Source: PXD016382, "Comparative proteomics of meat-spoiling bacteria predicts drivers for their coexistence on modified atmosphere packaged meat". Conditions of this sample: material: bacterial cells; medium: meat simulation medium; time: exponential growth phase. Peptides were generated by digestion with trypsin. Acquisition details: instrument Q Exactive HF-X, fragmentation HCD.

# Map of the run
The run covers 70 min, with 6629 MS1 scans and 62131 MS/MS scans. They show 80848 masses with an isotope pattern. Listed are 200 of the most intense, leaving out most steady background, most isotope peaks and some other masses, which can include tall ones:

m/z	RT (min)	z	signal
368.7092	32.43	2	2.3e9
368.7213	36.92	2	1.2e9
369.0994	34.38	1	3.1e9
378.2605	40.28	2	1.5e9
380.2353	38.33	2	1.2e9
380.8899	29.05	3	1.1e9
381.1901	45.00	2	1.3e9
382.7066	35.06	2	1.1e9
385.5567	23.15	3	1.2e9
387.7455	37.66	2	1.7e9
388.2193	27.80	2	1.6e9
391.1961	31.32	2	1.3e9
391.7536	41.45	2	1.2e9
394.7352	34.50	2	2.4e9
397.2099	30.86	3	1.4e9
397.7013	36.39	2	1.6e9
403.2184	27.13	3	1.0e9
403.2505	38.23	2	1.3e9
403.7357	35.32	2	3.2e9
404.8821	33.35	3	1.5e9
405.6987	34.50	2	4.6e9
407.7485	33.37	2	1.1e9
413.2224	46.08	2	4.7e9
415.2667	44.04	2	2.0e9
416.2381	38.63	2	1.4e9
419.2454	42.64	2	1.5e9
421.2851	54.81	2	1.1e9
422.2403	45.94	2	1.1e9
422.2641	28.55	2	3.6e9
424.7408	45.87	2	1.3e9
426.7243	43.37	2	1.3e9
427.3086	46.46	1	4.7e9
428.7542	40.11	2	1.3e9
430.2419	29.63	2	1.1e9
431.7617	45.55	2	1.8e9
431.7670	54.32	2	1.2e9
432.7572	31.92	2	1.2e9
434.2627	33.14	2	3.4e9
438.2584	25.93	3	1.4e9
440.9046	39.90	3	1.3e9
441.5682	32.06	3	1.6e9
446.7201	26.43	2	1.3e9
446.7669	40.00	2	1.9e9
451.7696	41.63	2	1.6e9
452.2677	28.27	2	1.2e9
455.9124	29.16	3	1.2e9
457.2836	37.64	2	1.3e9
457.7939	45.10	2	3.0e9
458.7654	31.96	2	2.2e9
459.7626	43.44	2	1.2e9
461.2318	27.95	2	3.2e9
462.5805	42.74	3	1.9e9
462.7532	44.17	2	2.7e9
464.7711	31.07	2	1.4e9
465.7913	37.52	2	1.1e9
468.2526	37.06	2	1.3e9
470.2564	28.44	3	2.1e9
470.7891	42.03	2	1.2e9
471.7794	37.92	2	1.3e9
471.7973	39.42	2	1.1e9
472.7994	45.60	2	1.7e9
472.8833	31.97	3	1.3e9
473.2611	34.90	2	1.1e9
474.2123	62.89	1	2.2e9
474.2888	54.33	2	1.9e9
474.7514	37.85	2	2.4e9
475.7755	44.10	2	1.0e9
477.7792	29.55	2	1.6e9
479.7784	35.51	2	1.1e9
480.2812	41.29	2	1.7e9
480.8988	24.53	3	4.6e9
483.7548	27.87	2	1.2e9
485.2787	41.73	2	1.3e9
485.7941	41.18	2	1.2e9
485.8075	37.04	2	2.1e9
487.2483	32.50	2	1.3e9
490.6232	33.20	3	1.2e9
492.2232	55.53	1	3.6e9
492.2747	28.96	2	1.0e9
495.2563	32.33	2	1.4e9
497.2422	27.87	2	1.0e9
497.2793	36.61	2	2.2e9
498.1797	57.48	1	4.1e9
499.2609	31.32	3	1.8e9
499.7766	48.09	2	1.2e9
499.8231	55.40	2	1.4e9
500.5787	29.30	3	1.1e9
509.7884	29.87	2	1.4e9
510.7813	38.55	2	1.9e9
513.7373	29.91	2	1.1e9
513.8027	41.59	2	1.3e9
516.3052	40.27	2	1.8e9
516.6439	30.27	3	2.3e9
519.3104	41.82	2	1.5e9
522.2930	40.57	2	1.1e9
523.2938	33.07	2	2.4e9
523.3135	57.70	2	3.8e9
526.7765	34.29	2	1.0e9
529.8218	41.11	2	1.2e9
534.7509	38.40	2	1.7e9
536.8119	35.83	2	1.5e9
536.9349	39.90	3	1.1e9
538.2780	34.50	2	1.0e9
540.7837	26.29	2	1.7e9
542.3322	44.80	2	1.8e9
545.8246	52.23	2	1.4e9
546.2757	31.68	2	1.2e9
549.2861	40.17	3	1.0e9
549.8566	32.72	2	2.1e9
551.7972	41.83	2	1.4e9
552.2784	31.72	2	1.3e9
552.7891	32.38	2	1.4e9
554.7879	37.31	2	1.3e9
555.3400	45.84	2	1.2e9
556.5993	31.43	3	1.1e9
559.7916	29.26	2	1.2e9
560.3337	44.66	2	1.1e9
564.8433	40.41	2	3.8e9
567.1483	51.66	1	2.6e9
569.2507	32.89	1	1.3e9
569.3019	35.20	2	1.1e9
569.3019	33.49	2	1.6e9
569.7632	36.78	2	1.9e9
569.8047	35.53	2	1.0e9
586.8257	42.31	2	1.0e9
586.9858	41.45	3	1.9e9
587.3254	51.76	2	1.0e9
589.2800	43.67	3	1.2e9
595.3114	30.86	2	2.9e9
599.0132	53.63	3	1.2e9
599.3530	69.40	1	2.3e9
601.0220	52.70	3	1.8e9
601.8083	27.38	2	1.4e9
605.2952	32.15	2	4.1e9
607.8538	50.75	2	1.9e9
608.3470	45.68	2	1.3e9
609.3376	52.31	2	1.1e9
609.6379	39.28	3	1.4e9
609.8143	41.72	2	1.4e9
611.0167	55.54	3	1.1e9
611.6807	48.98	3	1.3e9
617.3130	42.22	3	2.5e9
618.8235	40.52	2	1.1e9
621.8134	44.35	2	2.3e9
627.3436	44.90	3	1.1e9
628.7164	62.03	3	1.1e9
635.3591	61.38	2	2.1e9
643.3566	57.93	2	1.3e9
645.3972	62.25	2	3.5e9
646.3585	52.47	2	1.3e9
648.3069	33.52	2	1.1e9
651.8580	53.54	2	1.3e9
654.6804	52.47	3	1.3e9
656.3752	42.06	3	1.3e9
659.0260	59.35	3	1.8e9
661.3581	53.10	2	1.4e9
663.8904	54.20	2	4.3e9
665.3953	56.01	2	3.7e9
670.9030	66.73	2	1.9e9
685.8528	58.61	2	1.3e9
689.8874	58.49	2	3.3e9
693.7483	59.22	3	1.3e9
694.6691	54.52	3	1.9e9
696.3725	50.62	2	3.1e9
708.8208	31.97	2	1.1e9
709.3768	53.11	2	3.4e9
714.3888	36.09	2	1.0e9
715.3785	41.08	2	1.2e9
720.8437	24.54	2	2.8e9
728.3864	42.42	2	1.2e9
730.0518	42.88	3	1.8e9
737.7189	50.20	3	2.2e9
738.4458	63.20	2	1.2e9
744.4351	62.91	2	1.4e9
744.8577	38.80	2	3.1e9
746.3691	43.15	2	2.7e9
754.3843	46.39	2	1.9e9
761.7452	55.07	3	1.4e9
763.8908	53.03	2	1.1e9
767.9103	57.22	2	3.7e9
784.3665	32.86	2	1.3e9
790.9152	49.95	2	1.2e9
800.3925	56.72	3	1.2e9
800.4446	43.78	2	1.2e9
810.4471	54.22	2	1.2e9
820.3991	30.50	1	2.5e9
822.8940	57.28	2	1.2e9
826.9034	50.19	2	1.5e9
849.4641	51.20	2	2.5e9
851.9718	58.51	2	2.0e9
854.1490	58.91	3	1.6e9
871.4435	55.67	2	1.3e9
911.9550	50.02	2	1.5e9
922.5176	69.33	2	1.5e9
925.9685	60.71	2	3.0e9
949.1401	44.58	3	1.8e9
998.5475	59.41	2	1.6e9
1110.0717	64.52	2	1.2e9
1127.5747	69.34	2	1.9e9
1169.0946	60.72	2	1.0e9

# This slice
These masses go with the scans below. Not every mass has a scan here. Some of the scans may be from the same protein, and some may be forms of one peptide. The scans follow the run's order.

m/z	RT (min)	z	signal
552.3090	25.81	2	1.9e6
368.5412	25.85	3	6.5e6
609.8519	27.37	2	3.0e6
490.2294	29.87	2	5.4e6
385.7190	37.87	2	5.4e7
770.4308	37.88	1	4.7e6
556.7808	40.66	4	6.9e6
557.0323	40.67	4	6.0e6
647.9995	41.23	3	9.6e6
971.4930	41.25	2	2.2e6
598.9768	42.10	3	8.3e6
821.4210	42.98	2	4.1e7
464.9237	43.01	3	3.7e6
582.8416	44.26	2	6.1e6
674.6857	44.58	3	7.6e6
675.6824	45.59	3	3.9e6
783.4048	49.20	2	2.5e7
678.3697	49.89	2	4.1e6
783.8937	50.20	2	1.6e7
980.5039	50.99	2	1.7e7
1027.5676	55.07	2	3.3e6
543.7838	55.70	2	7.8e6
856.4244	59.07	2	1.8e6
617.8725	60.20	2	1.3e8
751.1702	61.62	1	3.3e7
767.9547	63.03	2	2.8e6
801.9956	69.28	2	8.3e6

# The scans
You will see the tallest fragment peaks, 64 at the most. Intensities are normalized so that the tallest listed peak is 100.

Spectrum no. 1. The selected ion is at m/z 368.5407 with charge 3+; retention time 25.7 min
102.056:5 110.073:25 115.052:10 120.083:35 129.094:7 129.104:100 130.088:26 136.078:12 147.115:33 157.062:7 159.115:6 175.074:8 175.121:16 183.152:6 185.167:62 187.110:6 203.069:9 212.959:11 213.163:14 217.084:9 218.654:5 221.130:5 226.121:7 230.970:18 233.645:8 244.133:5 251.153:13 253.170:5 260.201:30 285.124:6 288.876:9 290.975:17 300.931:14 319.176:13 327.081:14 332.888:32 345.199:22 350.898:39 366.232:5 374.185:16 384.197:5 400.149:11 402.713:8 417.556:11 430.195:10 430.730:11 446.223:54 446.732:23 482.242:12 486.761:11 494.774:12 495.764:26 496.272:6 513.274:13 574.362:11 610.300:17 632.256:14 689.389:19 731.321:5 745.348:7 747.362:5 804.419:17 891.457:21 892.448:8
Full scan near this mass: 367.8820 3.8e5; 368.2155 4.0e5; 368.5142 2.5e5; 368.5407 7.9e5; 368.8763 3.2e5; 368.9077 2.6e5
Peaks accounted for: y1 +K (147.115) | y2 +L (260.201) | y5 +KGE (574.362) | y6 +D (689.389) | y6(2+) (345.199) | y7 +D (804.419) | y7(2+) (402.713) | y8 +S (891.457) | y8(2+) (446.223) | y9(2+) +V (495.764) | b2 +IV (213.163) | y1-H2O (129.104) | y1-NH3 (130.088) | y9-H2O(2+) (486.761) | a2 (185.167) | DKGE internal (430.195) | immonium E (102.056)
Possible sequences:
1. IVSDDKGELK (high, 99%)
From: Peptidase (CNY62_04240, A0A1D2LLK9, Brochothrix thermosphacta)

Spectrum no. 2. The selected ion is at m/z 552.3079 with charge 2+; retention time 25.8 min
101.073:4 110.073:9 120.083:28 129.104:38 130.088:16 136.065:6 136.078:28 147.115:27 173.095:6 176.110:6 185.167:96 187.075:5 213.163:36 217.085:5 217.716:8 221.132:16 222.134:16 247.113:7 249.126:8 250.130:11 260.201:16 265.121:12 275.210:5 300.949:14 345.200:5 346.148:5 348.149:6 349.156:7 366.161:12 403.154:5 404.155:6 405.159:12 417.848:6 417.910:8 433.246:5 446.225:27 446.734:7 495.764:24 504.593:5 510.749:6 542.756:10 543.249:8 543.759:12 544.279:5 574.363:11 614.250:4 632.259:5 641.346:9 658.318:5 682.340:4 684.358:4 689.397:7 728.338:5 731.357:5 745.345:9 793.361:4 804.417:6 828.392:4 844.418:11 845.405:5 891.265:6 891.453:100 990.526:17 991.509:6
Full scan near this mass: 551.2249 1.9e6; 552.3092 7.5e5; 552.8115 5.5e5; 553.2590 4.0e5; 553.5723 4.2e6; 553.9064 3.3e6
The same neutral mass as scan 1, in a different charge state and at about the same time. Shared peaks include scan 1's y2, y5, y6, y6(2+), y7, y8, y8(2+) and y9(2+).
Peaks accounted for: y1 +K (147.115) | y2 +L (260.201) | y5 +KGE (574.363) | y6 +D (689.397) | y6(2+) (345.200) | y7 +D (804.417) | y8 +S (891.453) | y8(2+) (446.225) | y9 +V (990.526) | y9(2+) (495.764) | b2 +IV (213.163) | b8 (844.418) | y1-H2O (129.104) | y1-NH3 (130.088) | a2 (185.167) | GE internal (187.075)
Possible sequences:
1. IVSDDKGELK (high, 99%)
From: Peptidase (CNY62_04240, A0A1D2LLK9, Brochothrix thermosphacta)

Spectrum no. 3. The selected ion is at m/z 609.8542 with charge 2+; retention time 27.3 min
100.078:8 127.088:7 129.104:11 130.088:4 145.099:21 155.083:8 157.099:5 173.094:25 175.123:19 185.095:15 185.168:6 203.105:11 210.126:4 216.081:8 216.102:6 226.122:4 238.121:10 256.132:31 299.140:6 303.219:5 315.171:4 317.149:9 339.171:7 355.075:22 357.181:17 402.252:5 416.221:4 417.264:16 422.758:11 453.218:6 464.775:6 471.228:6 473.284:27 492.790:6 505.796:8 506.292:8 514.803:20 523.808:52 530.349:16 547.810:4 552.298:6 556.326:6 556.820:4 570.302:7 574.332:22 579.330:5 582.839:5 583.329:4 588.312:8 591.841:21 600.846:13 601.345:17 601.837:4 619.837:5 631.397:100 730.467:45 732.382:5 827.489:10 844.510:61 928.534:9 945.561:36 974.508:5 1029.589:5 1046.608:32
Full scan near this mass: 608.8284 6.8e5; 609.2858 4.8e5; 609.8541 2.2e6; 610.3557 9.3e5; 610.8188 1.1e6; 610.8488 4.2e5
Peaks accounted for: y1 +R (175.123) | y2 +K (303.219) | y3 +N (417.264) | y4 +I (530.349) | y5 +T (631.397) | y6 +V (730.467) | y7 +N (844.510) | y7(2+) (422.758) | y8 +T (945.561) | y8(2+) (473.284) | y9 +T (1046.608) | y9(2+) (523.808) | y10(2+) +T (574.332) | b2 +AT (173.094) | b6 (588.312) | y7-NH3 (827.489) | y8-NH3 (928.534) | y8-NH3(2+) (464.775) | y9-NH3 (1029.589) | y9-H2O(2+) (514.803) | b2-H2O (155.083) | b3-H2O (256.132) | b4-H2O (357.181) | b5-H2O (471.228) | a2 (145.099) | precursor-H2O(2+) (600.846) | TT-H2O internal (185.095) | TT internal (203.105) | TN internal (216.102) | TTN-H2O internal (299.140) | TNV internal (315.171) | TTN internal (317.149) | TTNV internal (416.221) | precursor-H2O(2+) 13C (601.345)
Possible sequences:
1. ATTTNVTINKR (high, 99%)
From: Peptidase (CNY62_04240, A0A1D2LLK9, Brochothrix thermosphacta)

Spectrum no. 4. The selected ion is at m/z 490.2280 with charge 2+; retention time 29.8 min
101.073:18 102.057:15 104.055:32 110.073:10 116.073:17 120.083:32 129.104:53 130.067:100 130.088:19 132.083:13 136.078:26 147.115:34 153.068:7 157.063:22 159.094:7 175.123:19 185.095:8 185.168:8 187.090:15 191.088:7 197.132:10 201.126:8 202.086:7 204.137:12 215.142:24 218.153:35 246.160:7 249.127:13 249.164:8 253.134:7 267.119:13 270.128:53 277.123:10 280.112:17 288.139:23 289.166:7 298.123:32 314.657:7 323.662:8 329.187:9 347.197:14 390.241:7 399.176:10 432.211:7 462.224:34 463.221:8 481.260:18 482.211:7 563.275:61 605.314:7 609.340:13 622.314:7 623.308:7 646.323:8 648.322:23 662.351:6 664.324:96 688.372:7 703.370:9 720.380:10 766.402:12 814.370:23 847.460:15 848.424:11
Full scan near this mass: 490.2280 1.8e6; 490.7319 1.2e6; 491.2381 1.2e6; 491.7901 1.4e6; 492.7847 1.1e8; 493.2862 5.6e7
Peaks accounted for: y1 +K (147.115) | y2 +A (218.153) | y3 +E (347.197) | y4 +D (462.224) | y5 +T (563.275) | y6 +T (664.324) | y1-H2O (129.104) | y1-NH3 (130.088) | y2-NH3 (201.126) | y3-H2O (329.187) | y6-H2O(2+) (323.662) | b2-H2O (298.123) | b3-H2O (399.176) | a1 (102.057) | a2 (288.139) | immonium W (159.094)
Possible sequences:
1. EWTTDEAK (high, 99%)
From: Peptidase (CNY62_04240, A0A1D2LLK9, Brochothrix thermosphacta)

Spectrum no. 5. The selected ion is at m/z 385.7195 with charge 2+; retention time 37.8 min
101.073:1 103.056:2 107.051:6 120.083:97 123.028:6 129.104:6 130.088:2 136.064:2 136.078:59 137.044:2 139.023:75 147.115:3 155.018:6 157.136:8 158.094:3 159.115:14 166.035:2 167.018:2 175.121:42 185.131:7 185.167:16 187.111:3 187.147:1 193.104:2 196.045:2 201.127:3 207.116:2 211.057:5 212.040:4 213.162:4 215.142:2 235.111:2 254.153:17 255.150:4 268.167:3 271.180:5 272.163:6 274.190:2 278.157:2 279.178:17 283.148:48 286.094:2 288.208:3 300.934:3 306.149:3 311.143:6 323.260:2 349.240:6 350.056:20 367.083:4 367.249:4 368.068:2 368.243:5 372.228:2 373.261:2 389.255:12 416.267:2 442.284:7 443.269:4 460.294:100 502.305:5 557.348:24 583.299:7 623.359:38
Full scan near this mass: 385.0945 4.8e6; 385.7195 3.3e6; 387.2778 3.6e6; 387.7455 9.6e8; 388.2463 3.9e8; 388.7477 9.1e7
Peaks accounted for: y1 +K (147.115) | y4 +KGG (389.255) | y5 +A (460.294) | y6 +Y (623.359) | b2 +FY (311.143) | y1-H2O (129.104) | y1-NH3 (130.088) | y2-NH3 (187.111) | y4-NH3 (372.228) | y5-NH3 (443.269) | a2 (283.148) | YA-CO internal (207.116) | YA internal (235.111) | immonium F (120.083) | immonium Y (136.078)
Possible sequences:
1. FYAKGGK (fairly high, 90%)
From: Toxin Cry1Ac domain D-VI-related protein (RAK27_13010, A0AAW9JSS3)

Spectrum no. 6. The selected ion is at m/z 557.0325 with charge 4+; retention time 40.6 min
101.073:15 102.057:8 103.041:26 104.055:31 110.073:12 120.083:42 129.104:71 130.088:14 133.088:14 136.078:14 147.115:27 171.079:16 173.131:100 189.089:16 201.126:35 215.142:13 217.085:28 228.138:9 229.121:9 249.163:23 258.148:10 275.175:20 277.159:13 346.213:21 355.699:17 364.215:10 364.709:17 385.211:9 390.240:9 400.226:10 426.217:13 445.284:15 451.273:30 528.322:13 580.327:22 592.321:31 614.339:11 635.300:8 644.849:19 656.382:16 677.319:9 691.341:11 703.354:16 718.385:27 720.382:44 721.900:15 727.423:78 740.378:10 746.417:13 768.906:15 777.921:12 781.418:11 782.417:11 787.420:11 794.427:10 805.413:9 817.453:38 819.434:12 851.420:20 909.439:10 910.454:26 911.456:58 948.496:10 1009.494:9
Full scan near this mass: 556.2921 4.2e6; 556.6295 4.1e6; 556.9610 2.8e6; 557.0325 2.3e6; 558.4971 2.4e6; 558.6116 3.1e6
Peaks accounted for: y1 +K (147.115) | y3 +KD (390.240) | y6 +DGD (677.319) | y7 +K (805.413) | y11(2+) (580.327) | y12(2+) +E (644.849) | y13(2+) +F (718.385) | y14(2+) +T (768.906) | y15(2+) +T (819.434) | b2 +TD (217.085) | y1-H2O (129.104) | y1-NH3 (130.088) | b17-H2O(2+) (851.420) | a2 (189.089) | immonium Q (101.073) | immonium E (102.057) | immonium F (120.083)
Possible sequences:
1. TDANGQTTFEGLALKDGDKDK via the M+1 peak (fairly high, 90%)
2. TDAN[Deamidated]GQTTFEGLALKDGDKDK (very low, 5%)
A deamidated peptide is hard to tell from a heavier isotope of the unmodified one.
From: Peptidase (CNY62_04240, A0A1D2LLK9, Brochothrix thermosphacta)

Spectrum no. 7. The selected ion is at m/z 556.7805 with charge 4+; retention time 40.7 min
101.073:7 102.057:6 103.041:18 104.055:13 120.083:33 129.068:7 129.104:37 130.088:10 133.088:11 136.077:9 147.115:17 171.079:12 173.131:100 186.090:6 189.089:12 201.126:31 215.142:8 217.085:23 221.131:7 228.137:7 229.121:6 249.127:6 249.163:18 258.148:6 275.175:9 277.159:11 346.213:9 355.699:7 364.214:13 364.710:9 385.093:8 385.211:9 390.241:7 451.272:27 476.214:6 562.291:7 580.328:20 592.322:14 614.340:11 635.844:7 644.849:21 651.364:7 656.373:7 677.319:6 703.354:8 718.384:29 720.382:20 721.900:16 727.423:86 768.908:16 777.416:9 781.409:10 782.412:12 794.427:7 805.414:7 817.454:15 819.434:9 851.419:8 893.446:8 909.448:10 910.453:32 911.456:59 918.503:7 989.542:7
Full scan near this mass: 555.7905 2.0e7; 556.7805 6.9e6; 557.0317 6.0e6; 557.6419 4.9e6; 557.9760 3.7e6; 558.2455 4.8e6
Peaks accounted for: y1 +K (147.115) | y3 +KD (390.241) | y5 +GD (562.291) | y6 +D (677.319) | y7 +K (805.414) | y8 +L (918.503) | y9 +A (989.542) | y11(2+) +GL (580.328) | y12(2+) +E (644.849) | y13(2+) +F (718.384) | y14(2+) +T (768.908) | y15(2+) +T (819.434) | b2 +TD (217.085) | y1-H2O (129.104) | y1-NH3 (130.088) | y12-H2O(2+) (635.844) | b17-H2O(2+) (851.419) | a2 (189.089) | immonium Q (101.073) | immonium E (102.057) | immonium F (120.083)
Possible sequences:
1. TDANGQTTFEGLALKDGDKDK (high, 99%)
From: Peptidase (CNY62_04240, A0A1D2LLK9, Brochothrix thermosphacta)
Apparently also in the isolation window: KTSQITSAMQM[Oxidation]VAGAK (3+, m/z 556.63): y3 (275.175) | y4 (346.213) | y6 (592.322) | y7 (720.382) | b8 (817.454)

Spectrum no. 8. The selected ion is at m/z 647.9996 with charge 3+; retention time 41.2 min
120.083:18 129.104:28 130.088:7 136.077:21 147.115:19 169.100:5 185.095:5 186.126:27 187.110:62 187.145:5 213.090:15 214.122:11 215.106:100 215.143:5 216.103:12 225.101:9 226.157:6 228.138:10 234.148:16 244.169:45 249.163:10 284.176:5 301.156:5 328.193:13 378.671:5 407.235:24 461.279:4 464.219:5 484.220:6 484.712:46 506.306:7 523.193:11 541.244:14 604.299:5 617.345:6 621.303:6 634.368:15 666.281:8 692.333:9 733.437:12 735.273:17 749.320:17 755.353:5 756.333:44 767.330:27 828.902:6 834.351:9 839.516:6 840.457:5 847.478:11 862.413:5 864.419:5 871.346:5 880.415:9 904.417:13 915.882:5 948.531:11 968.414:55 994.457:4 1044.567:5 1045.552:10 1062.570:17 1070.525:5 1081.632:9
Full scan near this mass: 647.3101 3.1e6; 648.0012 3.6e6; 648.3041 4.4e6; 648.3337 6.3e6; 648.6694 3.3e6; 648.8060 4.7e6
Peaks accounted for: y1 +K (147.115) | y2 +P (244.169) | y3 +Y (407.235) | y4 +V (506.306) | y5 +Q (634.368) | y6 +V (733.437) | y7 +N (847.478) | y8 +T (948.531) | y9 +N (1062.570) | b3 +DGK (301.156) | b4 +Y (464.219) | b6 +SD (666.281) | b7 +T (767.330) | b8 +I (880.415) | b9 +N (994.457) | y1-H2O (129.104) | y1-NH3 (130.088) | y2-H2O (226.157) | y5-NH3 (617.345) | y9-H2O (1044.567) | y9-NH3 (1045.552) | b7-H2O (749.320) | b8-H2O (862.413) | immonium Y (136.077)
Possible sequences:
1. DGKYSDTINTNVQVYPK (high, 99%)
From: Peptidase (CNY62_04240, A0A1D2LLK9, Brochothrix thermosphacta)

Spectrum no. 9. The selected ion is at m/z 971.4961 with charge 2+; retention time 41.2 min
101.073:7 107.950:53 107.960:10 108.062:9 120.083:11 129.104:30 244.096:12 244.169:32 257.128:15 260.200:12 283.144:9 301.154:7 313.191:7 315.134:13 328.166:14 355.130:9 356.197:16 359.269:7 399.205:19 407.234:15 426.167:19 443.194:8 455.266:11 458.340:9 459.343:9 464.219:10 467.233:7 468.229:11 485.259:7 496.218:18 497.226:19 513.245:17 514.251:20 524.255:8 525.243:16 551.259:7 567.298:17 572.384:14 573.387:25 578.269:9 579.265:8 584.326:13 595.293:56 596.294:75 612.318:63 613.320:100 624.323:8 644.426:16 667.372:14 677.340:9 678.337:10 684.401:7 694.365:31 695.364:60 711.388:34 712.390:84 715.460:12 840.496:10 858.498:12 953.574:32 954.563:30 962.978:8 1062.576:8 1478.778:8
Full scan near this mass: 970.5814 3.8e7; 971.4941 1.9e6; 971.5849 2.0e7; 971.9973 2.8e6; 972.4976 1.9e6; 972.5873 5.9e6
The same neutral mass as scan 8, at another charge and at about the same time. Recurring here: scan 8's b3, b4, y2, y3 and y9.
Peaks accounted for: y2 +PK (244.169) | y3 +Y (407.234) | y9 (1062.576) | y13 (1478.778) | b3 +DGK (301.154) | b4 +Y (464.219) | y1-H2O (129.104) | b3-H2O (283.144) | precursor-NH3(2+) (962.978) | immonium Q (101.073)
Possible sequences:
1. DGKYSDTINTNVQVYPK (fairly high, 90%)
From: Peptidase (CNY62_04240, A0A1D2LLK9, Brochothrix thermosphacta)

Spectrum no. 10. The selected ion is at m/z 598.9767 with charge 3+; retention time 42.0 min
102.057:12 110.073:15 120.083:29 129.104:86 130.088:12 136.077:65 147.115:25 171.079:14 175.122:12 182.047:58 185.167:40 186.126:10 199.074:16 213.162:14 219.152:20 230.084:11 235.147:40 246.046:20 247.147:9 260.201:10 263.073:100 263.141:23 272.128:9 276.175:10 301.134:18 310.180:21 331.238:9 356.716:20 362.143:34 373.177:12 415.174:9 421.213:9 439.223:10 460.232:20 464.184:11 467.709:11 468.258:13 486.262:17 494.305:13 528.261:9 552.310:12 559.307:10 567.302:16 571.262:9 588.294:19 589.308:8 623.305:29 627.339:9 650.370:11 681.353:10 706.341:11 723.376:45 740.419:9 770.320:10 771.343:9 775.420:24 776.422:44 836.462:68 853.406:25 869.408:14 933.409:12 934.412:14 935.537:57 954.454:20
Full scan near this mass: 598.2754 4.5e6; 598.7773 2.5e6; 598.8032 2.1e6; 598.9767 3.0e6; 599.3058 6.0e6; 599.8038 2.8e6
Peaks accounted for: y1 +K (147.115) | y2 +Y (310.180) | y3 +E (439.223) | y4 +I (552.310) | y5 +E (681.353) | y7 +GD (853.406) | y8 +T (954.454) | y13(3+) (528.261) | b2 +VL (213.162) | b5 +YHN (627.339) | b6 +L (740.419) | y1-H2O (129.104) | y1-NH3 (130.088) | y3-H2O (421.213) | a2 (185.167) | immonium E (102.057) | immonium H (110.073) | immonium Y (136.077)
Possible sequences:
1. VLYHNLTTGDEIEYK (high, 99%)
From: Peptidase (CNY62_04240, A0A1D2LLK9, Brochothrix thermosphacta)

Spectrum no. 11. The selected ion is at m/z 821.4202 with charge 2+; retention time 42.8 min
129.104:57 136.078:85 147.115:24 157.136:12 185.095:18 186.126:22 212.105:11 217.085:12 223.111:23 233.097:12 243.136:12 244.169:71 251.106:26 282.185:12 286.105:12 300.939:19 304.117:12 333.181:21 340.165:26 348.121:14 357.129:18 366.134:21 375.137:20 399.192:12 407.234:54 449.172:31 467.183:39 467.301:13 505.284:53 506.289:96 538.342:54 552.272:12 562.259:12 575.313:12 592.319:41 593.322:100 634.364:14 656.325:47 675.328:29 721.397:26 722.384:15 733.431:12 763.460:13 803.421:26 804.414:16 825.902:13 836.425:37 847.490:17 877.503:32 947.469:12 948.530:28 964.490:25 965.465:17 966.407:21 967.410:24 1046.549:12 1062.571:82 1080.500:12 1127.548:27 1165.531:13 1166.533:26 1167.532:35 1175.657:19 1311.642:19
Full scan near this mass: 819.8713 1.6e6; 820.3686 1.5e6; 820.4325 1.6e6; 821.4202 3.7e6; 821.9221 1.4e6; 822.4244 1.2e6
Compared with scan 8, this peptide measures about 300.15 Da lighter. Recurring here: scan 8's y1, y2, y3, y5, y6, y8 and y9. Moved by the same mass: scan 8's b6 to 366.134 (b3 here), b7 to 467.183 (b4 here).
Peaks accounted for: y1 +K (147.115) | y2 +P (244.169) | y3 +Y (407.234) | y5 +QV (634.364) | y6 +V (733.431) | y8 +TN (948.530) | y9 +N (1062.571) | y10 +I (1175.657) | b2 +YS (251.106) | b3 +D (366.134) | b4 +T (467.183) | y1-H2O (129.104) | b2-H2O (233.097) | b3-H2O (348.121) | b4-H2O (449.172) | b5-H2O (562.259) | a2 (223.111) | SDT-H2O internal (286.105) | SDT internal (304.117) | immonium Y (136.078)
Possible sequences:
1. YSDTINTNVQVYPK (high, 99%)
From: Peptidase (CNY62_04240, A0A1D2LLK9, Brochothrix thermosphacta)

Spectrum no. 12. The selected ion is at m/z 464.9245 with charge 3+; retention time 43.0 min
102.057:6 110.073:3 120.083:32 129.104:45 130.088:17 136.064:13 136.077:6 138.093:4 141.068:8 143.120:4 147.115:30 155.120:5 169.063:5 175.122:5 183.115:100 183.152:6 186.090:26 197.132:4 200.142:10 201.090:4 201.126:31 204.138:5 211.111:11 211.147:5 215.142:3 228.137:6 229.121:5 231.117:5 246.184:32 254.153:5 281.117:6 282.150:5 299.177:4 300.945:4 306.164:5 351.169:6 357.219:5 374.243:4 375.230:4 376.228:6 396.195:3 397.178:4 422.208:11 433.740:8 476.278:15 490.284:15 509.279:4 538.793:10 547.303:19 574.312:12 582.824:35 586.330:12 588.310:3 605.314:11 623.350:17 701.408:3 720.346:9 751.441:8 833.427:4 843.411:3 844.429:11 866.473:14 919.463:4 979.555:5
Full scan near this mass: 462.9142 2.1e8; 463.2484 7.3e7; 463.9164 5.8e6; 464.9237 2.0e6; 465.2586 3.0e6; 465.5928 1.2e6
Peaks accounted for: y1 +K (147.115) | y2 +V (246.184) | y3 +E (375.230) | y4 +T (476.278) | y5 +F (623.350) | y6 +K (751.441) | y6(2+) (376.228) | y7 +D (866.473) | y7(2+) (433.740) | y8 +L (979.555) | y8(2+) (490.284) | y9(2+) +N (547.303) | y10(2+) +A (582.824) | b2 +EV (229.121) | y1-H2O (129.104) | y1-NH3 (130.088) | y3-H2O (357.219) | y9-NH3(2+) (538.793) | y10-NH3(2+) (574.312) | b2-H2O (211.111) | b3-H2O (282.150) | b4-H2O (396.195) | b4-NH3 (397.178) | b5-H2O (509.279) | a1 (102.057) | a2 (201.126) | AN internal (186.090) | NL-CO internal (200.142) | NL internal (228.137) | ANL internal (299.177) | immonium F (120.083)
Possible sequences:
1. EVANLDKFTEVK (high, 99%)
From: Peptidase (CNY62_04240, A0A1D2LLK9, Brochothrix thermosphacta)

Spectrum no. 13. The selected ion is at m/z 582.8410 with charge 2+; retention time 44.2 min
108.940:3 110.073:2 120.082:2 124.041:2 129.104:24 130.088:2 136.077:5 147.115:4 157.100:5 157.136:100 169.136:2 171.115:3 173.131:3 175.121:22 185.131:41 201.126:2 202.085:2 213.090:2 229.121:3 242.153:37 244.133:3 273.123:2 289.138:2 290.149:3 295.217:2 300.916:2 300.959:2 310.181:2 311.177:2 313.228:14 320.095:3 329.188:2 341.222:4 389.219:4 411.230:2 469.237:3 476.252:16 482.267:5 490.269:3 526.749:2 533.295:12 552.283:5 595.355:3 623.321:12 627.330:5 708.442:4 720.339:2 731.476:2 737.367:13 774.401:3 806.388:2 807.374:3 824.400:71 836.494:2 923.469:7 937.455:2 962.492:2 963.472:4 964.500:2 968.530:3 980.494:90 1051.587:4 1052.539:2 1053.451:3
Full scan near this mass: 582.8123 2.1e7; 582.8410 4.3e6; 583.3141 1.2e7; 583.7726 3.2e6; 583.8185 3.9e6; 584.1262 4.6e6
Peaks accounted for: y1 +K (147.115) | y2 +Y (310.181) | y3 +T (411.230) | y4 +A (482.267) | y5 +I (595.355) | y6 +L (708.442) | y7 +Q (836.494) | y10 +AGS (1051.587) | b2 +LA (185.131) | b3 +G (242.153) | b4 +S (329.188) | y1-H2O (129.104) | y1-NH3 (130.088) | b4-H2O (311.177) | a2 (157.136) | GSQ internal (273.123) | immonium Y (136.077)
Possible sequences:
1. LAGSQLIATYK (high, 99%)
From: Peptidase (CNY62_04240, A0A1D2LLK9, Brochothrix thermosphacta)
Apparently also in the isolation window: AIGVSNFSVDR (2+, m/z 582.81): y1 (175.121) | y2 (290.149) | b4 (341.222) | y3 (389.219) | y4 (476.252) | y5 (623.321) | y6 (737.367) | y7 (824.400) | y8 (923.469) | y9 (980.494)

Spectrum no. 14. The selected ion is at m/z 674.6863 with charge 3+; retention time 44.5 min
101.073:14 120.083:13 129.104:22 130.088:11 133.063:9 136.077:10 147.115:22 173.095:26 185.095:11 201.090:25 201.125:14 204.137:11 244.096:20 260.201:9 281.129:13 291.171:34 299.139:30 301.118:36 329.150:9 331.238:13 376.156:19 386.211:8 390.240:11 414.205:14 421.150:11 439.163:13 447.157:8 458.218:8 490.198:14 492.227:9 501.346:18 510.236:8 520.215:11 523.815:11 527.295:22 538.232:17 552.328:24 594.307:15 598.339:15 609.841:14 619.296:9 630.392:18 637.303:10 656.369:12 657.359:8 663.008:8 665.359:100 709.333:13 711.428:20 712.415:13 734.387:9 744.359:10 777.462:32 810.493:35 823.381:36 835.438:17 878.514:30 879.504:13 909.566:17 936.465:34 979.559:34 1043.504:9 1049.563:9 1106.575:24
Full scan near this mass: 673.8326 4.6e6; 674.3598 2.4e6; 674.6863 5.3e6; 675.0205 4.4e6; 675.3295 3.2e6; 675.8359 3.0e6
Peaks accounted for: y1 +K (147.115) | y2 +L (260.201) | y3 +A (331.238) | y5 +GL (501.346) | y6 +E (630.392) | y7 +F (777.462) | y8 +T (878.514) | y9 +T (979.559) | b2 +AE (201.090) | b3 +Q (329.150) | b7 (744.359) | b9(2+) +NG (458.218) | y1-H2O (129.104) | y1-NH3 (130.088) | a2 (173.095) | DAN internal (301.118) | EQK internal (386.211) | immonium Q (101.073) | immonium F (120.083)
Possible sequences:
1. AEQKTDANGQTTFEGLALK (high, 99%)
From: Peptidase (CNY62_04240, A0A1D2LLK9, Brochothrix thermosphacta)

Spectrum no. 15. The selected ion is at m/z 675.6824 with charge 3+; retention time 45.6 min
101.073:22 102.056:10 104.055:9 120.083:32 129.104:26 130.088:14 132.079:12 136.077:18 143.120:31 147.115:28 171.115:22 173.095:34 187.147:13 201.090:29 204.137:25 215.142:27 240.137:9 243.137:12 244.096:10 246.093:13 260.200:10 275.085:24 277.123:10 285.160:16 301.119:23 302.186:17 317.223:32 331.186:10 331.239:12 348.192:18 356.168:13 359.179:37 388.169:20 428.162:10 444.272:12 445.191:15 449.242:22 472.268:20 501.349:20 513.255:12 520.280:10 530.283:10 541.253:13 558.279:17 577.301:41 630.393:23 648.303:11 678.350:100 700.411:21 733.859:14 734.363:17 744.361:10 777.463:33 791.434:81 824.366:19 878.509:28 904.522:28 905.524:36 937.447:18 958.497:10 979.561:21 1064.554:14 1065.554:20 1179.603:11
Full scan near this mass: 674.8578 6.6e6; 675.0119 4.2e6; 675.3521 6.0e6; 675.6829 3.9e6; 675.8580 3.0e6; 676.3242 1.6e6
Peaks accounted for: y1 +K (147.115) | y2 +L (260.200) | y3 +A (331.239) | y5 +GL (501.349) | y6 +E (630.393) | y7 +F (777.463) | y8 +T (878.509) | y9 +T (979.561) | b2 +AE (201.090) | b7 (744.361) | y1-H2O (129.104) | y1-NH3 (130.088) | a2 (173.095) | AN[Deamidated]G internal (244.096) | N[Deamidated]GQ internal (301.119) | immonium Q (101.073) | immonium E (102.056) | immonium F (120.083)
Possible sequences:
1. AEQKTDAN[Deamidated]GQTTFEGLALK via the M+2 peak (fairly high, 85%)
From: Peptidase (CNY62_04240, A0A1D2LLK9, Brochothrix thermosphacta)

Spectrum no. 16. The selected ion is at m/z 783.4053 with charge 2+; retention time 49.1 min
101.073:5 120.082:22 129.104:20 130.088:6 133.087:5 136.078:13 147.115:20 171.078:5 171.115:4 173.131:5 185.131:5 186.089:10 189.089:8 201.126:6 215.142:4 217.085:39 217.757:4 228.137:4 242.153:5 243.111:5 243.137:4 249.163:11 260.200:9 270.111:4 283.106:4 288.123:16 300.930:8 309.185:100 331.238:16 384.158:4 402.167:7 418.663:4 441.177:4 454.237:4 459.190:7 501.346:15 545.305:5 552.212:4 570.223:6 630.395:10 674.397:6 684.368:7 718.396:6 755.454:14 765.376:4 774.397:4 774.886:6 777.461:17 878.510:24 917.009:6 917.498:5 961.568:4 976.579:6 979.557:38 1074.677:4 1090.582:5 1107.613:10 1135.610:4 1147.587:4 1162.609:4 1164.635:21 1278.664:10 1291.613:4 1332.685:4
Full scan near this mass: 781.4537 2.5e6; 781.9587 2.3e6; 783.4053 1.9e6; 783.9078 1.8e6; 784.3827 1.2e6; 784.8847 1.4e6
Relative to scan 14, the neutral mass is about 456.24 Da lighter. The peaks in common include scan 14's y1, y2, y3, y5, y6, y7, y8 and y9. Shifted by that mass: that scan's b7 to 288.123 (b3 here).
Peaks accounted for: y1 +K (147.115) | y2 +L (260.200) | y3 +A (331.238) | y5 +GL (501.346) | y6 +E (630.395) | y7 +F (777.461) | y8 +T (878.510) | y9 +T (979.557) | y10 +Q (1107.613) | y11 +G (1164.635) | b2 +TD (217.085) | b3 +A (288.123) | b4 +N (402.167) | b5 +G (459.190) | y1-H2O (129.104) | y1-NH3 (130.088) | y10-NH3 (1090.582) | y10-H2O(2+) (545.305) | y13-NH3 (1332.685) | b3-H2O (270.111) | b4-H2O (384.158) | b5-H2O (441.177) | b6-NH3 (570.223) | a2 (189.089) | precursor-H2O(2+) (774.397) | precursor-NH3(2+) (774.886) | GL internal (171.115) | LA internal (185.131) | AN internal (186.089) | GLA internal (242.153) | ANG internal (243.111) | immonium Q (101.073) | immonium F (120.082)
Possible sequences:
1. TDANGQTTFEGLALK (high, 99%)
From: Peptidase (CNY62_04240, A0A1D2LLK9, Brochothrix thermosphacta)

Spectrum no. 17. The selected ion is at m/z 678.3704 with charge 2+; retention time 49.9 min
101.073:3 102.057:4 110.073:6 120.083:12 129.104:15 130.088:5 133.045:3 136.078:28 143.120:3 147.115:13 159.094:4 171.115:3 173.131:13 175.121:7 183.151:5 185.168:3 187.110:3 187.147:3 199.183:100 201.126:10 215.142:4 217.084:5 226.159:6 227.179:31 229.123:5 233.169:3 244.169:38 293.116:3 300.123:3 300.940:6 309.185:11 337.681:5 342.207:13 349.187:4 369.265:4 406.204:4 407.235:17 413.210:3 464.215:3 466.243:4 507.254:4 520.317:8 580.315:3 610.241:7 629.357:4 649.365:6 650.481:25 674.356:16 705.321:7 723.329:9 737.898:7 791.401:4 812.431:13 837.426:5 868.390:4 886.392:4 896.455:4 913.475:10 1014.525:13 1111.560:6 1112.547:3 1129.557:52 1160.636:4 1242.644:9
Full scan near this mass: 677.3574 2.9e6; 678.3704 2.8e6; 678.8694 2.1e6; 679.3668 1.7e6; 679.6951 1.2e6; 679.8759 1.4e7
Peaks accounted for: y1 +K (147.115) | y2 +P (244.169) | y3 +Y (407.235) | y4 +L (520.317) | y5 +E (649.365) | y6 +Y (812.431) | y7 +T (913.475) | y8 +T (1014.525) | y9 +D (1129.557) | y10 +L (1242.644) | b2 +LL (227.179) | b3 +D (342.207) | y1-H2O (129.104) | y1-NH3 (130.088) | y2-H2O (226.159) | y7-NH3 (896.455) | a2 (199.183) | LD-CO internal (201.126) | DT internal (217.084) | LD internal (229.123) | YE internal (293.116) | YEL internal (406.204) | TYEL internal (507.254) | immonium E (102.057) | immonium Y (136.078)
Possible sequences:
1. LLDTTYELYPK (high, 99%)
From: Uncharacterized protein (RAK27_04575, A0AAW9JNB9)

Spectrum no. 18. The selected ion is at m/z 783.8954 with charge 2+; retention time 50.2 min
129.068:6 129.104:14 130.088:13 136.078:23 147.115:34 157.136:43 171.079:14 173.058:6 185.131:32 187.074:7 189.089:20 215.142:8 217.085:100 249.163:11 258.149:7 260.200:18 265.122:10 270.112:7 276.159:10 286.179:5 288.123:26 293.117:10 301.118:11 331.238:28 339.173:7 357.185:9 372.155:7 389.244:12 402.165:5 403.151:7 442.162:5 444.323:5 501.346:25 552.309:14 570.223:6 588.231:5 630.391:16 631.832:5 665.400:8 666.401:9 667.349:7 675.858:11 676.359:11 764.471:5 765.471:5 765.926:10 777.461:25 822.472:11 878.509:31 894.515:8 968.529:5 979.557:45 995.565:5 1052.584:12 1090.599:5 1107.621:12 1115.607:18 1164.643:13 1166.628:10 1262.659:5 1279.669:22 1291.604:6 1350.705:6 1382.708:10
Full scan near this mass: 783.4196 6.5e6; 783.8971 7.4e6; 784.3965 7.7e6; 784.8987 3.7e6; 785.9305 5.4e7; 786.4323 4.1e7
Relative to scan 16, this peptide measures about 0.98 Da heavier. Recurring here: that scan's y3, y5, y6, y7, y8, y9, y10 and y11. Moved by the same mass: that scan's b4 to 403.151.
Peaks accounted for: y1 +K (147.115) | y2 +L (260.200) | y3 +A (331.238) | y4 +L (444.323) | y5 +G (501.346) | y6 +E (630.391) | y7 +F (777.461) | y8 +T (878.509) | y9 +T (979.557) | y10 +Q (1107.621) | y11 +G (1164.643) | y12 +N[Deamidated] (1279.669) | y13 +A (1350.705) | y13(2+) (675.858) | b2 +TD (217.085) | b3 +A (288.123) | b4 +N[Deamidated] (403.151) | b6 +GQ (588.231) | y1-H2O (129.104) | y1-NH3 (130.088) | y10-NH3 (1090.599) | y12-NH3(2+) (631.832) | y13-NH3(2+) (667.349) | b3-H2O (270.112) | b5-H2O (442.162) | b6-H2O (570.223) | a2 (189.089) | LA-CO internal (157.136) | N[Deamidated]G internal (173.058) | LA internal (185.131) | DA internal (187.074) | N[Deamidated]GQ internal (301.118) | AN[Deamidated]GQ internal (372.155) | N[Deamidated]GQT internal (402.165) | y13(2+) 13C (676.359)
Possible sequences:
1. TDAN[Deamidated]GQTTFEGLALK (high, 99%)
From: Peptidase (CNY62_04240, A0A1D2LLK9, Brochothrix thermosphacta)

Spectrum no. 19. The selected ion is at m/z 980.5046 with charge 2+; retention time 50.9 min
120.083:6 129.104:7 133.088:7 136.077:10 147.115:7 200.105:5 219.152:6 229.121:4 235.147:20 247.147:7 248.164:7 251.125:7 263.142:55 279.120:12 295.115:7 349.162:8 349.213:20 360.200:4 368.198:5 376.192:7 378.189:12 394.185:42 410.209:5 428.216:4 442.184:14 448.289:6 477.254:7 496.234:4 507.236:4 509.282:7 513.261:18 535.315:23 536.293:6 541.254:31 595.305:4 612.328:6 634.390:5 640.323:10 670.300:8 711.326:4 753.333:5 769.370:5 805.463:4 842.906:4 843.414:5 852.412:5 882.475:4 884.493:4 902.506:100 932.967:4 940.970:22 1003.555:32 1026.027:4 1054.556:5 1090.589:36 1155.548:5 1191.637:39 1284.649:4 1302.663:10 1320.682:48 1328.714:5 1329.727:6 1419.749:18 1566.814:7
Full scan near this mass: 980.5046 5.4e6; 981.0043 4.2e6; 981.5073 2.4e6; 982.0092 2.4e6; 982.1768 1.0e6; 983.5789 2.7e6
Peaks accounted for: y1 +K (147.115) | y2 +T (248.164) | y3 +T (349.213) | y5 +SV (535.315) | y6 +V (634.390) | y9 +PGN (902.506) | y10 +T (1003.555) | y11 +S (1090.589) | y12 +T (1191.637) | y13 +E (1320.682) | y14 +V (1419.749) | y15 +F (1566.814) | b2 +VY (263.142) | b3 +M (394.185) | b4 +F (541.254) | b5 +V (640.323) | b6 +E (769.370) | b10 (1155.548) | y1-H2O (129.104) | y9-H2O (884.493) | y13-H2O (1302.663) | b7-H2O (852.412) | a2 (235.147) | a4 (513.261) | a5 (612.328) | FV-CO internal (219.152) | VE internal (229.121) | FV internal (247.147) | MF-CO internal (251.125) | MF internal (279.120) | YM internal (295.115) | PGNV internal (368.198) | FVE internal (376.192) | MFV internal (378.189) | YMF internal (442.184) | MFVE internal (507.236) | immonium F (120.083) | immonium Y (136.077)
Possible sequences:
1. VYMFVETSTPGNVSVTTK (high, 99%)
From: Peptidase (CNY62_04240, A0A1D2LLK9, Brochothrix thermosphacta)

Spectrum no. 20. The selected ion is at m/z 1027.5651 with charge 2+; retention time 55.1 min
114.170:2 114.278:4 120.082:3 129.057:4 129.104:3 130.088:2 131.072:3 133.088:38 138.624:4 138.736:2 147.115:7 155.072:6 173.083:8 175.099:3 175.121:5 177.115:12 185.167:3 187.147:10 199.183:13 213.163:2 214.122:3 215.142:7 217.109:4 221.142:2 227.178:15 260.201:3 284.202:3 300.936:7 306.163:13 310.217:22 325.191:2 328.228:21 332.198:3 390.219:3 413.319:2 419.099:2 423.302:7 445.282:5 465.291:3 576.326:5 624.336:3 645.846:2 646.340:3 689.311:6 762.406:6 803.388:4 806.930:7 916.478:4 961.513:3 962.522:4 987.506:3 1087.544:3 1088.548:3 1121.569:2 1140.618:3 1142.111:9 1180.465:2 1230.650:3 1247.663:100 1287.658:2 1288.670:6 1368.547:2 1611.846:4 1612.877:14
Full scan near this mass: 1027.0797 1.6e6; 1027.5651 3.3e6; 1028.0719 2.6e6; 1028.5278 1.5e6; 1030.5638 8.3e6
Peaks accounted for: no assignments
Possible sequences: not identified

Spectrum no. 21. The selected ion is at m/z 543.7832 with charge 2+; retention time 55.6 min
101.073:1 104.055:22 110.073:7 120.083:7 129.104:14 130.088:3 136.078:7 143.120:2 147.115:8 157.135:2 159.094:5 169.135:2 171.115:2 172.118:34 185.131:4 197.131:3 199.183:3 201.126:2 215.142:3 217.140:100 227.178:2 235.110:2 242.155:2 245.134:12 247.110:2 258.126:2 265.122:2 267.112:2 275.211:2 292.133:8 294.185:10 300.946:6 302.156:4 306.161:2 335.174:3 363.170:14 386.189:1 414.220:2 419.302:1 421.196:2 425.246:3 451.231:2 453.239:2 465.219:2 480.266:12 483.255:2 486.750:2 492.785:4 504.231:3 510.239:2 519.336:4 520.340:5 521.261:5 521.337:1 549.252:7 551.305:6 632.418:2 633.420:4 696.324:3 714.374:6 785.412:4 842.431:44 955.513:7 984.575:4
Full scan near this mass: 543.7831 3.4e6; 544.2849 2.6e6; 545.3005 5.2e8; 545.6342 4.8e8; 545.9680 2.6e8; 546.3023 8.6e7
Peaks accounted for: y1 +K (147.115) | y2 +F (294.185) | y3 +W (480.266) | y4 +A (551.305) | y5 +Y (714.374) | y6 +A (785.412) | y7 +G (842.431) | y8 +I (955.513) | b2 +MI (245.134) | b3 +G (302.156) | y1-H2O (129.104) | y1-NH3 (130.088) | a2 (217.140) | IG-CO internal (143.120) | IG internal (171.115) | AY internal (235.110) | IGA internal (242.155) | AW internal (258.126) | GAY internal (292.133) | GAYA internal (363.170) | YAW internal (421.196) | immonium M (104.055) | immonium F (120.083) | immonium Y (136.078) | immonium W (159.094)
Possible sequences:
1. MIGAYAWFK (high, 99%)
From: Peptidase (CNY62_04240, A0A1D2LLK9, Brochothrix thermosphacta)

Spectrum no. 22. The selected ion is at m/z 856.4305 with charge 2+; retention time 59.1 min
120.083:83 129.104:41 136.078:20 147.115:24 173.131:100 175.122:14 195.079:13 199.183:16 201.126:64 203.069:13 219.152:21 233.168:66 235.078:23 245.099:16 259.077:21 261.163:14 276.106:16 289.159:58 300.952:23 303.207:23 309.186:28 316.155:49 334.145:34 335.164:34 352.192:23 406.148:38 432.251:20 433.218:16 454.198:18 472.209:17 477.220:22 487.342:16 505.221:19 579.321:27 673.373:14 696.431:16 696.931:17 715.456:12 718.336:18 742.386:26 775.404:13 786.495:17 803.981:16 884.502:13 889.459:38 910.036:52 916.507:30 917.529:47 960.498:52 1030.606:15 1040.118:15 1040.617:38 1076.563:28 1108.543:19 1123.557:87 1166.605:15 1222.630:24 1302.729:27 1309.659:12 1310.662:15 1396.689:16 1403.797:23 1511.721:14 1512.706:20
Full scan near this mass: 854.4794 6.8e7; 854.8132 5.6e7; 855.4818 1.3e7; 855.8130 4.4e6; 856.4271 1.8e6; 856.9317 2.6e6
Peaks accounted for: y1 +K (147.115) | y3 +GV (303.207) | y4 +E (432.251) | y5 +F (579.321) | y6 +Y (742.386) | y7 +F (889.459) | y8 +A (960.498) | y9 +Y (1123.557) | y10 +V (1222.630) | y11 +S (1309.659) | y12 +S (1396.689) | y13 +D (1511.721) | b2 +SL (201.126) | b3 +D (316.155) | y1-H2O (129.104) | b5-H2O (472.209) | a2 (173.131) | FEG internal (334.145) | immonium F (120.083) | immonium Y (136.078) | y11 13C (1310.662)
Possible sequences:
1. SLDSSVYAFYFEGVK (high, 99%)
From: Uncharacterized protein (RAK27_04575, A0AAW9JNB9)

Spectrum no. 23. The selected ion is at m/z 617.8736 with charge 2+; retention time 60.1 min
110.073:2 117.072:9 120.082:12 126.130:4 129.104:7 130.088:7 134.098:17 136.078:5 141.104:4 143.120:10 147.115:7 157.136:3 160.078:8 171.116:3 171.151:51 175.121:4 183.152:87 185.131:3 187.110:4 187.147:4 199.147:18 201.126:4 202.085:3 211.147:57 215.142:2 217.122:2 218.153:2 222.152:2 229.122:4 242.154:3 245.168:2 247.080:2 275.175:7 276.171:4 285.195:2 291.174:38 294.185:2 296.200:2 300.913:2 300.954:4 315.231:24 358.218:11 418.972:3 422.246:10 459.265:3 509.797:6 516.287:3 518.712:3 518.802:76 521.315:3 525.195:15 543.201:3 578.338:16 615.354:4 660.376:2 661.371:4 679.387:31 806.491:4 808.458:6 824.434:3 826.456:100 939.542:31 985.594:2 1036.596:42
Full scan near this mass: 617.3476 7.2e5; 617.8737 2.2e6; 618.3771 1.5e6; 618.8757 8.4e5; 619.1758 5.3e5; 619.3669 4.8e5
Peaks accounted for: y1 +K (147.115) | y2 +A (218.153) | y3 +G (275.175) | y4 +F (422.246) | y5 +V (521.315) | y6 +G (578.338) | y7 +T (679.387) | y8 +F (826.456) | y9 +L (939.542) | y10 +P (1036.596) | y10(2+) (518.802) | b2 +VV (199.147) | b3 +P (296.200) | y1-H2O (129.104) | y1-NH3 (130.088) | y2-NH3 (201.126) | y7-H2O (661.371) | y10-H2O(2+) (509.797) | a2 (171.151) | PL-CO internal (183.152) | PL internal (211.147) | PLF internal (358.218) | PLFT internal (459.265) | PLFTG internal (516.287) | PLFTGV internal (615.354) | immonium F (120.082)
Possible sequences:
1. VVPLFTGVFGAK (high, 99%)
From: Peptidase (CNY62_04240, A0A1D2LLK9, Brochothrix thermosphacta)

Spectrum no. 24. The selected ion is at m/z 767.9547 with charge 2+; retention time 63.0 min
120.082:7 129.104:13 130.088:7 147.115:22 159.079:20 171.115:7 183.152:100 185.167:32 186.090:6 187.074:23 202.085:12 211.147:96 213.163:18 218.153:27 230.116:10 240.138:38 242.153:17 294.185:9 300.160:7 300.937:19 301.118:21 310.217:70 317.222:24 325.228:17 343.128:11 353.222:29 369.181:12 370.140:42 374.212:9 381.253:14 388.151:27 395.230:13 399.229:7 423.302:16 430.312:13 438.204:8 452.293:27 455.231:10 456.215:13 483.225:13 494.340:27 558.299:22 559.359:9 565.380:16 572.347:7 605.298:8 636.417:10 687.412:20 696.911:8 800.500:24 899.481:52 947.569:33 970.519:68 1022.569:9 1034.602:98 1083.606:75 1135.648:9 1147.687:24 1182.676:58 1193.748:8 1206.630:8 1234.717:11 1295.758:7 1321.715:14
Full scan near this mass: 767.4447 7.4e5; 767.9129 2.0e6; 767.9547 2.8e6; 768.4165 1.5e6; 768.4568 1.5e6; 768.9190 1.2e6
Peaks accounted for: y1 +K (147.115) | y2 +F (294.185) | y3 +T (395.230) | y4 +Y (558.299) | y7 +MPI (899.481) | y8 +A (970.519) | y9 +L (1083.606) | y10 +V (1182.676) | y11 +I (1295.758) | y12(2+) +P (696.911) | b3 +AAP (240.138) | b4 +I (353.222) | b5 +V (452.293) | b6 +L (565.380) | b7 +A (636.417) | y1-H2O (129.104) | y1-NH3 (130.088) | a4 (325.228) | PIV internal (310.217) | PIY internal (374.212) | APIV internal (381.253) | PIVL internal (423.302) | PIVLA internal (494.340) | immonium F (120.082)
Possible sequences:
1. AAPIVLAMPIYTFK (fairly high, 90%)
From: Peptidase (CNY62_04240, A0A1D2LLK9, Brochothrix thermosphacta)
Apparently also in the isolation window: DADSLSFLQEIVAK (2+, m/z 768.42): b2 (187.074) | y2 (218.153) | y3 (317.222) | y6 (687.412) | y7 (800.500) | y8 (947.569) | y9 (1034.602) | y10 (1147.687) | y11 (1234.717)

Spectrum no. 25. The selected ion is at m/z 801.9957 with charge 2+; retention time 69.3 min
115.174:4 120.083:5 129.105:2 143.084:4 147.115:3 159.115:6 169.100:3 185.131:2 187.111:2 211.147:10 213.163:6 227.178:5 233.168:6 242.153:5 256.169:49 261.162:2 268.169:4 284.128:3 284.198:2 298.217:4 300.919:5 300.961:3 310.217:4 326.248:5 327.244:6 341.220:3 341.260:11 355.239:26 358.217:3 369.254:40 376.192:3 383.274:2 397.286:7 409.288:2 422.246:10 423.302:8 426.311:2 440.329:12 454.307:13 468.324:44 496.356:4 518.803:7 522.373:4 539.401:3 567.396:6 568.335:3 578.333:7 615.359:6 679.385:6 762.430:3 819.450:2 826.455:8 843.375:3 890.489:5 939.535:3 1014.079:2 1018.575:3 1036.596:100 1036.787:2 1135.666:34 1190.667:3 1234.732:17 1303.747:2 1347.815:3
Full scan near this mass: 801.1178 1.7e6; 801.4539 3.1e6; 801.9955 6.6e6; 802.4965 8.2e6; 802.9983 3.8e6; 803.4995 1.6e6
Compared with scan 23, the neutral mass is about 368.24 Da heavier. Shared peaks include that scan's y1, y4, y6, y7, y8, y9, y10 and y10(2+). Moved by the same mass: that scan's b2 to 567.396 (b6 here).
Peaks accounted for: y1 +K (147.115) | y4 +FGA (422.246) | y6 +GV (578.333) | y7 +T (679.385) | y8 +F (826.455) | y9 +L (939.535) | y10 +P (1036.596) | y10(2+) (518.803) | y11 +V (1135.666) | y11(2+) (568.335) | y12 +V (1234.732) | y13 +L (1347.815) | b2 +AA (143.084) | b3 +L (256.169) | b4 +L (369.254) | b5 +V (468.324) | b6 +V (567.396) | y1-H2O (129.105) | y10-H2O (1018.575) | a4 (341.260) | a5 (440.329) | a6 (539.401) | AL internal (185.131) | PL internal (211.147) | LV internal (213.163) | LL internal (227.178) | LF-CO internal (233.168) | LF internal (261.162) | ALL internal (298.217) | VPL internal (310.217) | LLV internal (326.248) | PLF internal (358.217) | ALLV internal (397.286) | LVVP internal (409.288) | PLFTGV internal (615.359) | immonium F (120.083)
Possible sequences:
1. AALLVVPLFTGVFGAK (high, 99%)
From: Peptidase (CNY62_04240, A0A1D2LLK9, Brochothrix thermosphacta)

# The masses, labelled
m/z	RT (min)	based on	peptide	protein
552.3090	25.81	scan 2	IVSDDKGELK	Peptidase (A0A1D2LLK9)
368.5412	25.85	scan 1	IVSDDKGELK	Peptidase (A0A1D2LLK9)
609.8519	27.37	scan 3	ATTTNVTINKR	Peptidase (A0A1D2LLK9)
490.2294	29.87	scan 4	EWTTDEAK	Peptidase (A0A1D2LLK9)
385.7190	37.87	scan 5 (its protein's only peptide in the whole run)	FYAKGGK	Toxin Cry1Ac domain D-VI-related protein (A0AAW9JSS3) (rests on one peptide)
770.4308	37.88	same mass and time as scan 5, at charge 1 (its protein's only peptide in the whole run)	FYAKGGK	Toxin Cry1Ac domain D-VI-related protein (A0AAW9JSS3) (rests on one peptide)
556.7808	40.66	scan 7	TDANGQTTFEGLALKDGDKDK	Peptidase (A0A1D2LLK9)
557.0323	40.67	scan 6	TDANGQTTFEGLALKDGDKDK via the M+1 peak	Peptidase (A0A1D2LLK9)
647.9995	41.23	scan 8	DGKYSDTINTNVQVYPK	Peptidase (A0A1D2LLK9)
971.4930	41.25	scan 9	DGKYSDTINTNVQVYPK	Peptidase (A0A1D2LLK9)
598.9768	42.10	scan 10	VLYHNLTTGDEIEYK	Peptidase (A0A1D2LLK9)
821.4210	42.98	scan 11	YSDTINTNVQVYPK	Peptidase (A0A1D2LLK9)
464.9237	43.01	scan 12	EVANLDKFTEVK	Peptidase (A0A1D2LLK9)
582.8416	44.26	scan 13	LAGSQLIATYK	Peptidase (A0A1D2LLK9)
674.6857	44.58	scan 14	AEQKTDANGQTTFEGLALK	Peptidase (A0A1D2LLK9)
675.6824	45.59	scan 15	AEQKTDAN[Deamidated]GQTTFEGLALK via the M+2 peak	Peptidase (A0A1D2LLK9)
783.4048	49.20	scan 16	TDANGQTTFEGLALK	Peptidase (A0A1D2LLK9)
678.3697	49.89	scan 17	LLDTTYELYPK	Uncharacterized protein (A0AAW9JNB9)
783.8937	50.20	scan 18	TDAN[Deamidated]GQTTFEGLALK	Peptidase (A0A1D2LLK9)
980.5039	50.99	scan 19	VYMFVETSTPGNVSVTTK	Peptidase (A0A1D2LLK9)
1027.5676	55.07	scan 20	unknown	-
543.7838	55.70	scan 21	MIGAYAWFK	Peptidase (A0A1D2LLK9)
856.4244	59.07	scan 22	SLDSSVYAFYFEGVK	Uncharacterized protein (A0AAW9JNB9)
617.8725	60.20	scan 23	VVPLFTGVFGAK	Peptidase (A0A1D2LLK9)
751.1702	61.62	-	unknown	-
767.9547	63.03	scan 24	AAPIVLAMPIYTFK	Peptidase (A0A1D2LLK9)
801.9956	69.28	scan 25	AALLVVPLFTGVFGAK	Peptidase (A0A1D2LLK9)

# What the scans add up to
- Scans 1, 2, 3, 4, 6, 7, 8, 9, 10, 11, 12, 13, 14, 15, 16, 18, 19, 21, 23, 24 and 25: 16 peptides of Peptidase (CNY62_04240, A0A1D2LLK9, Brochothrix thermosphacta). These scans cover residues 10-25, 32-42, 113-186, 195-206, 212-226, 294-304, 387-394, 398-407 and 479-487 of its 495 residues.
- Scans 17 and 22: 2 peptides of Uncharacterized protein (RAK27_04575, A0AAW9JNB9). These scans cover residues 21-35 and 40-50 of its 70 residues.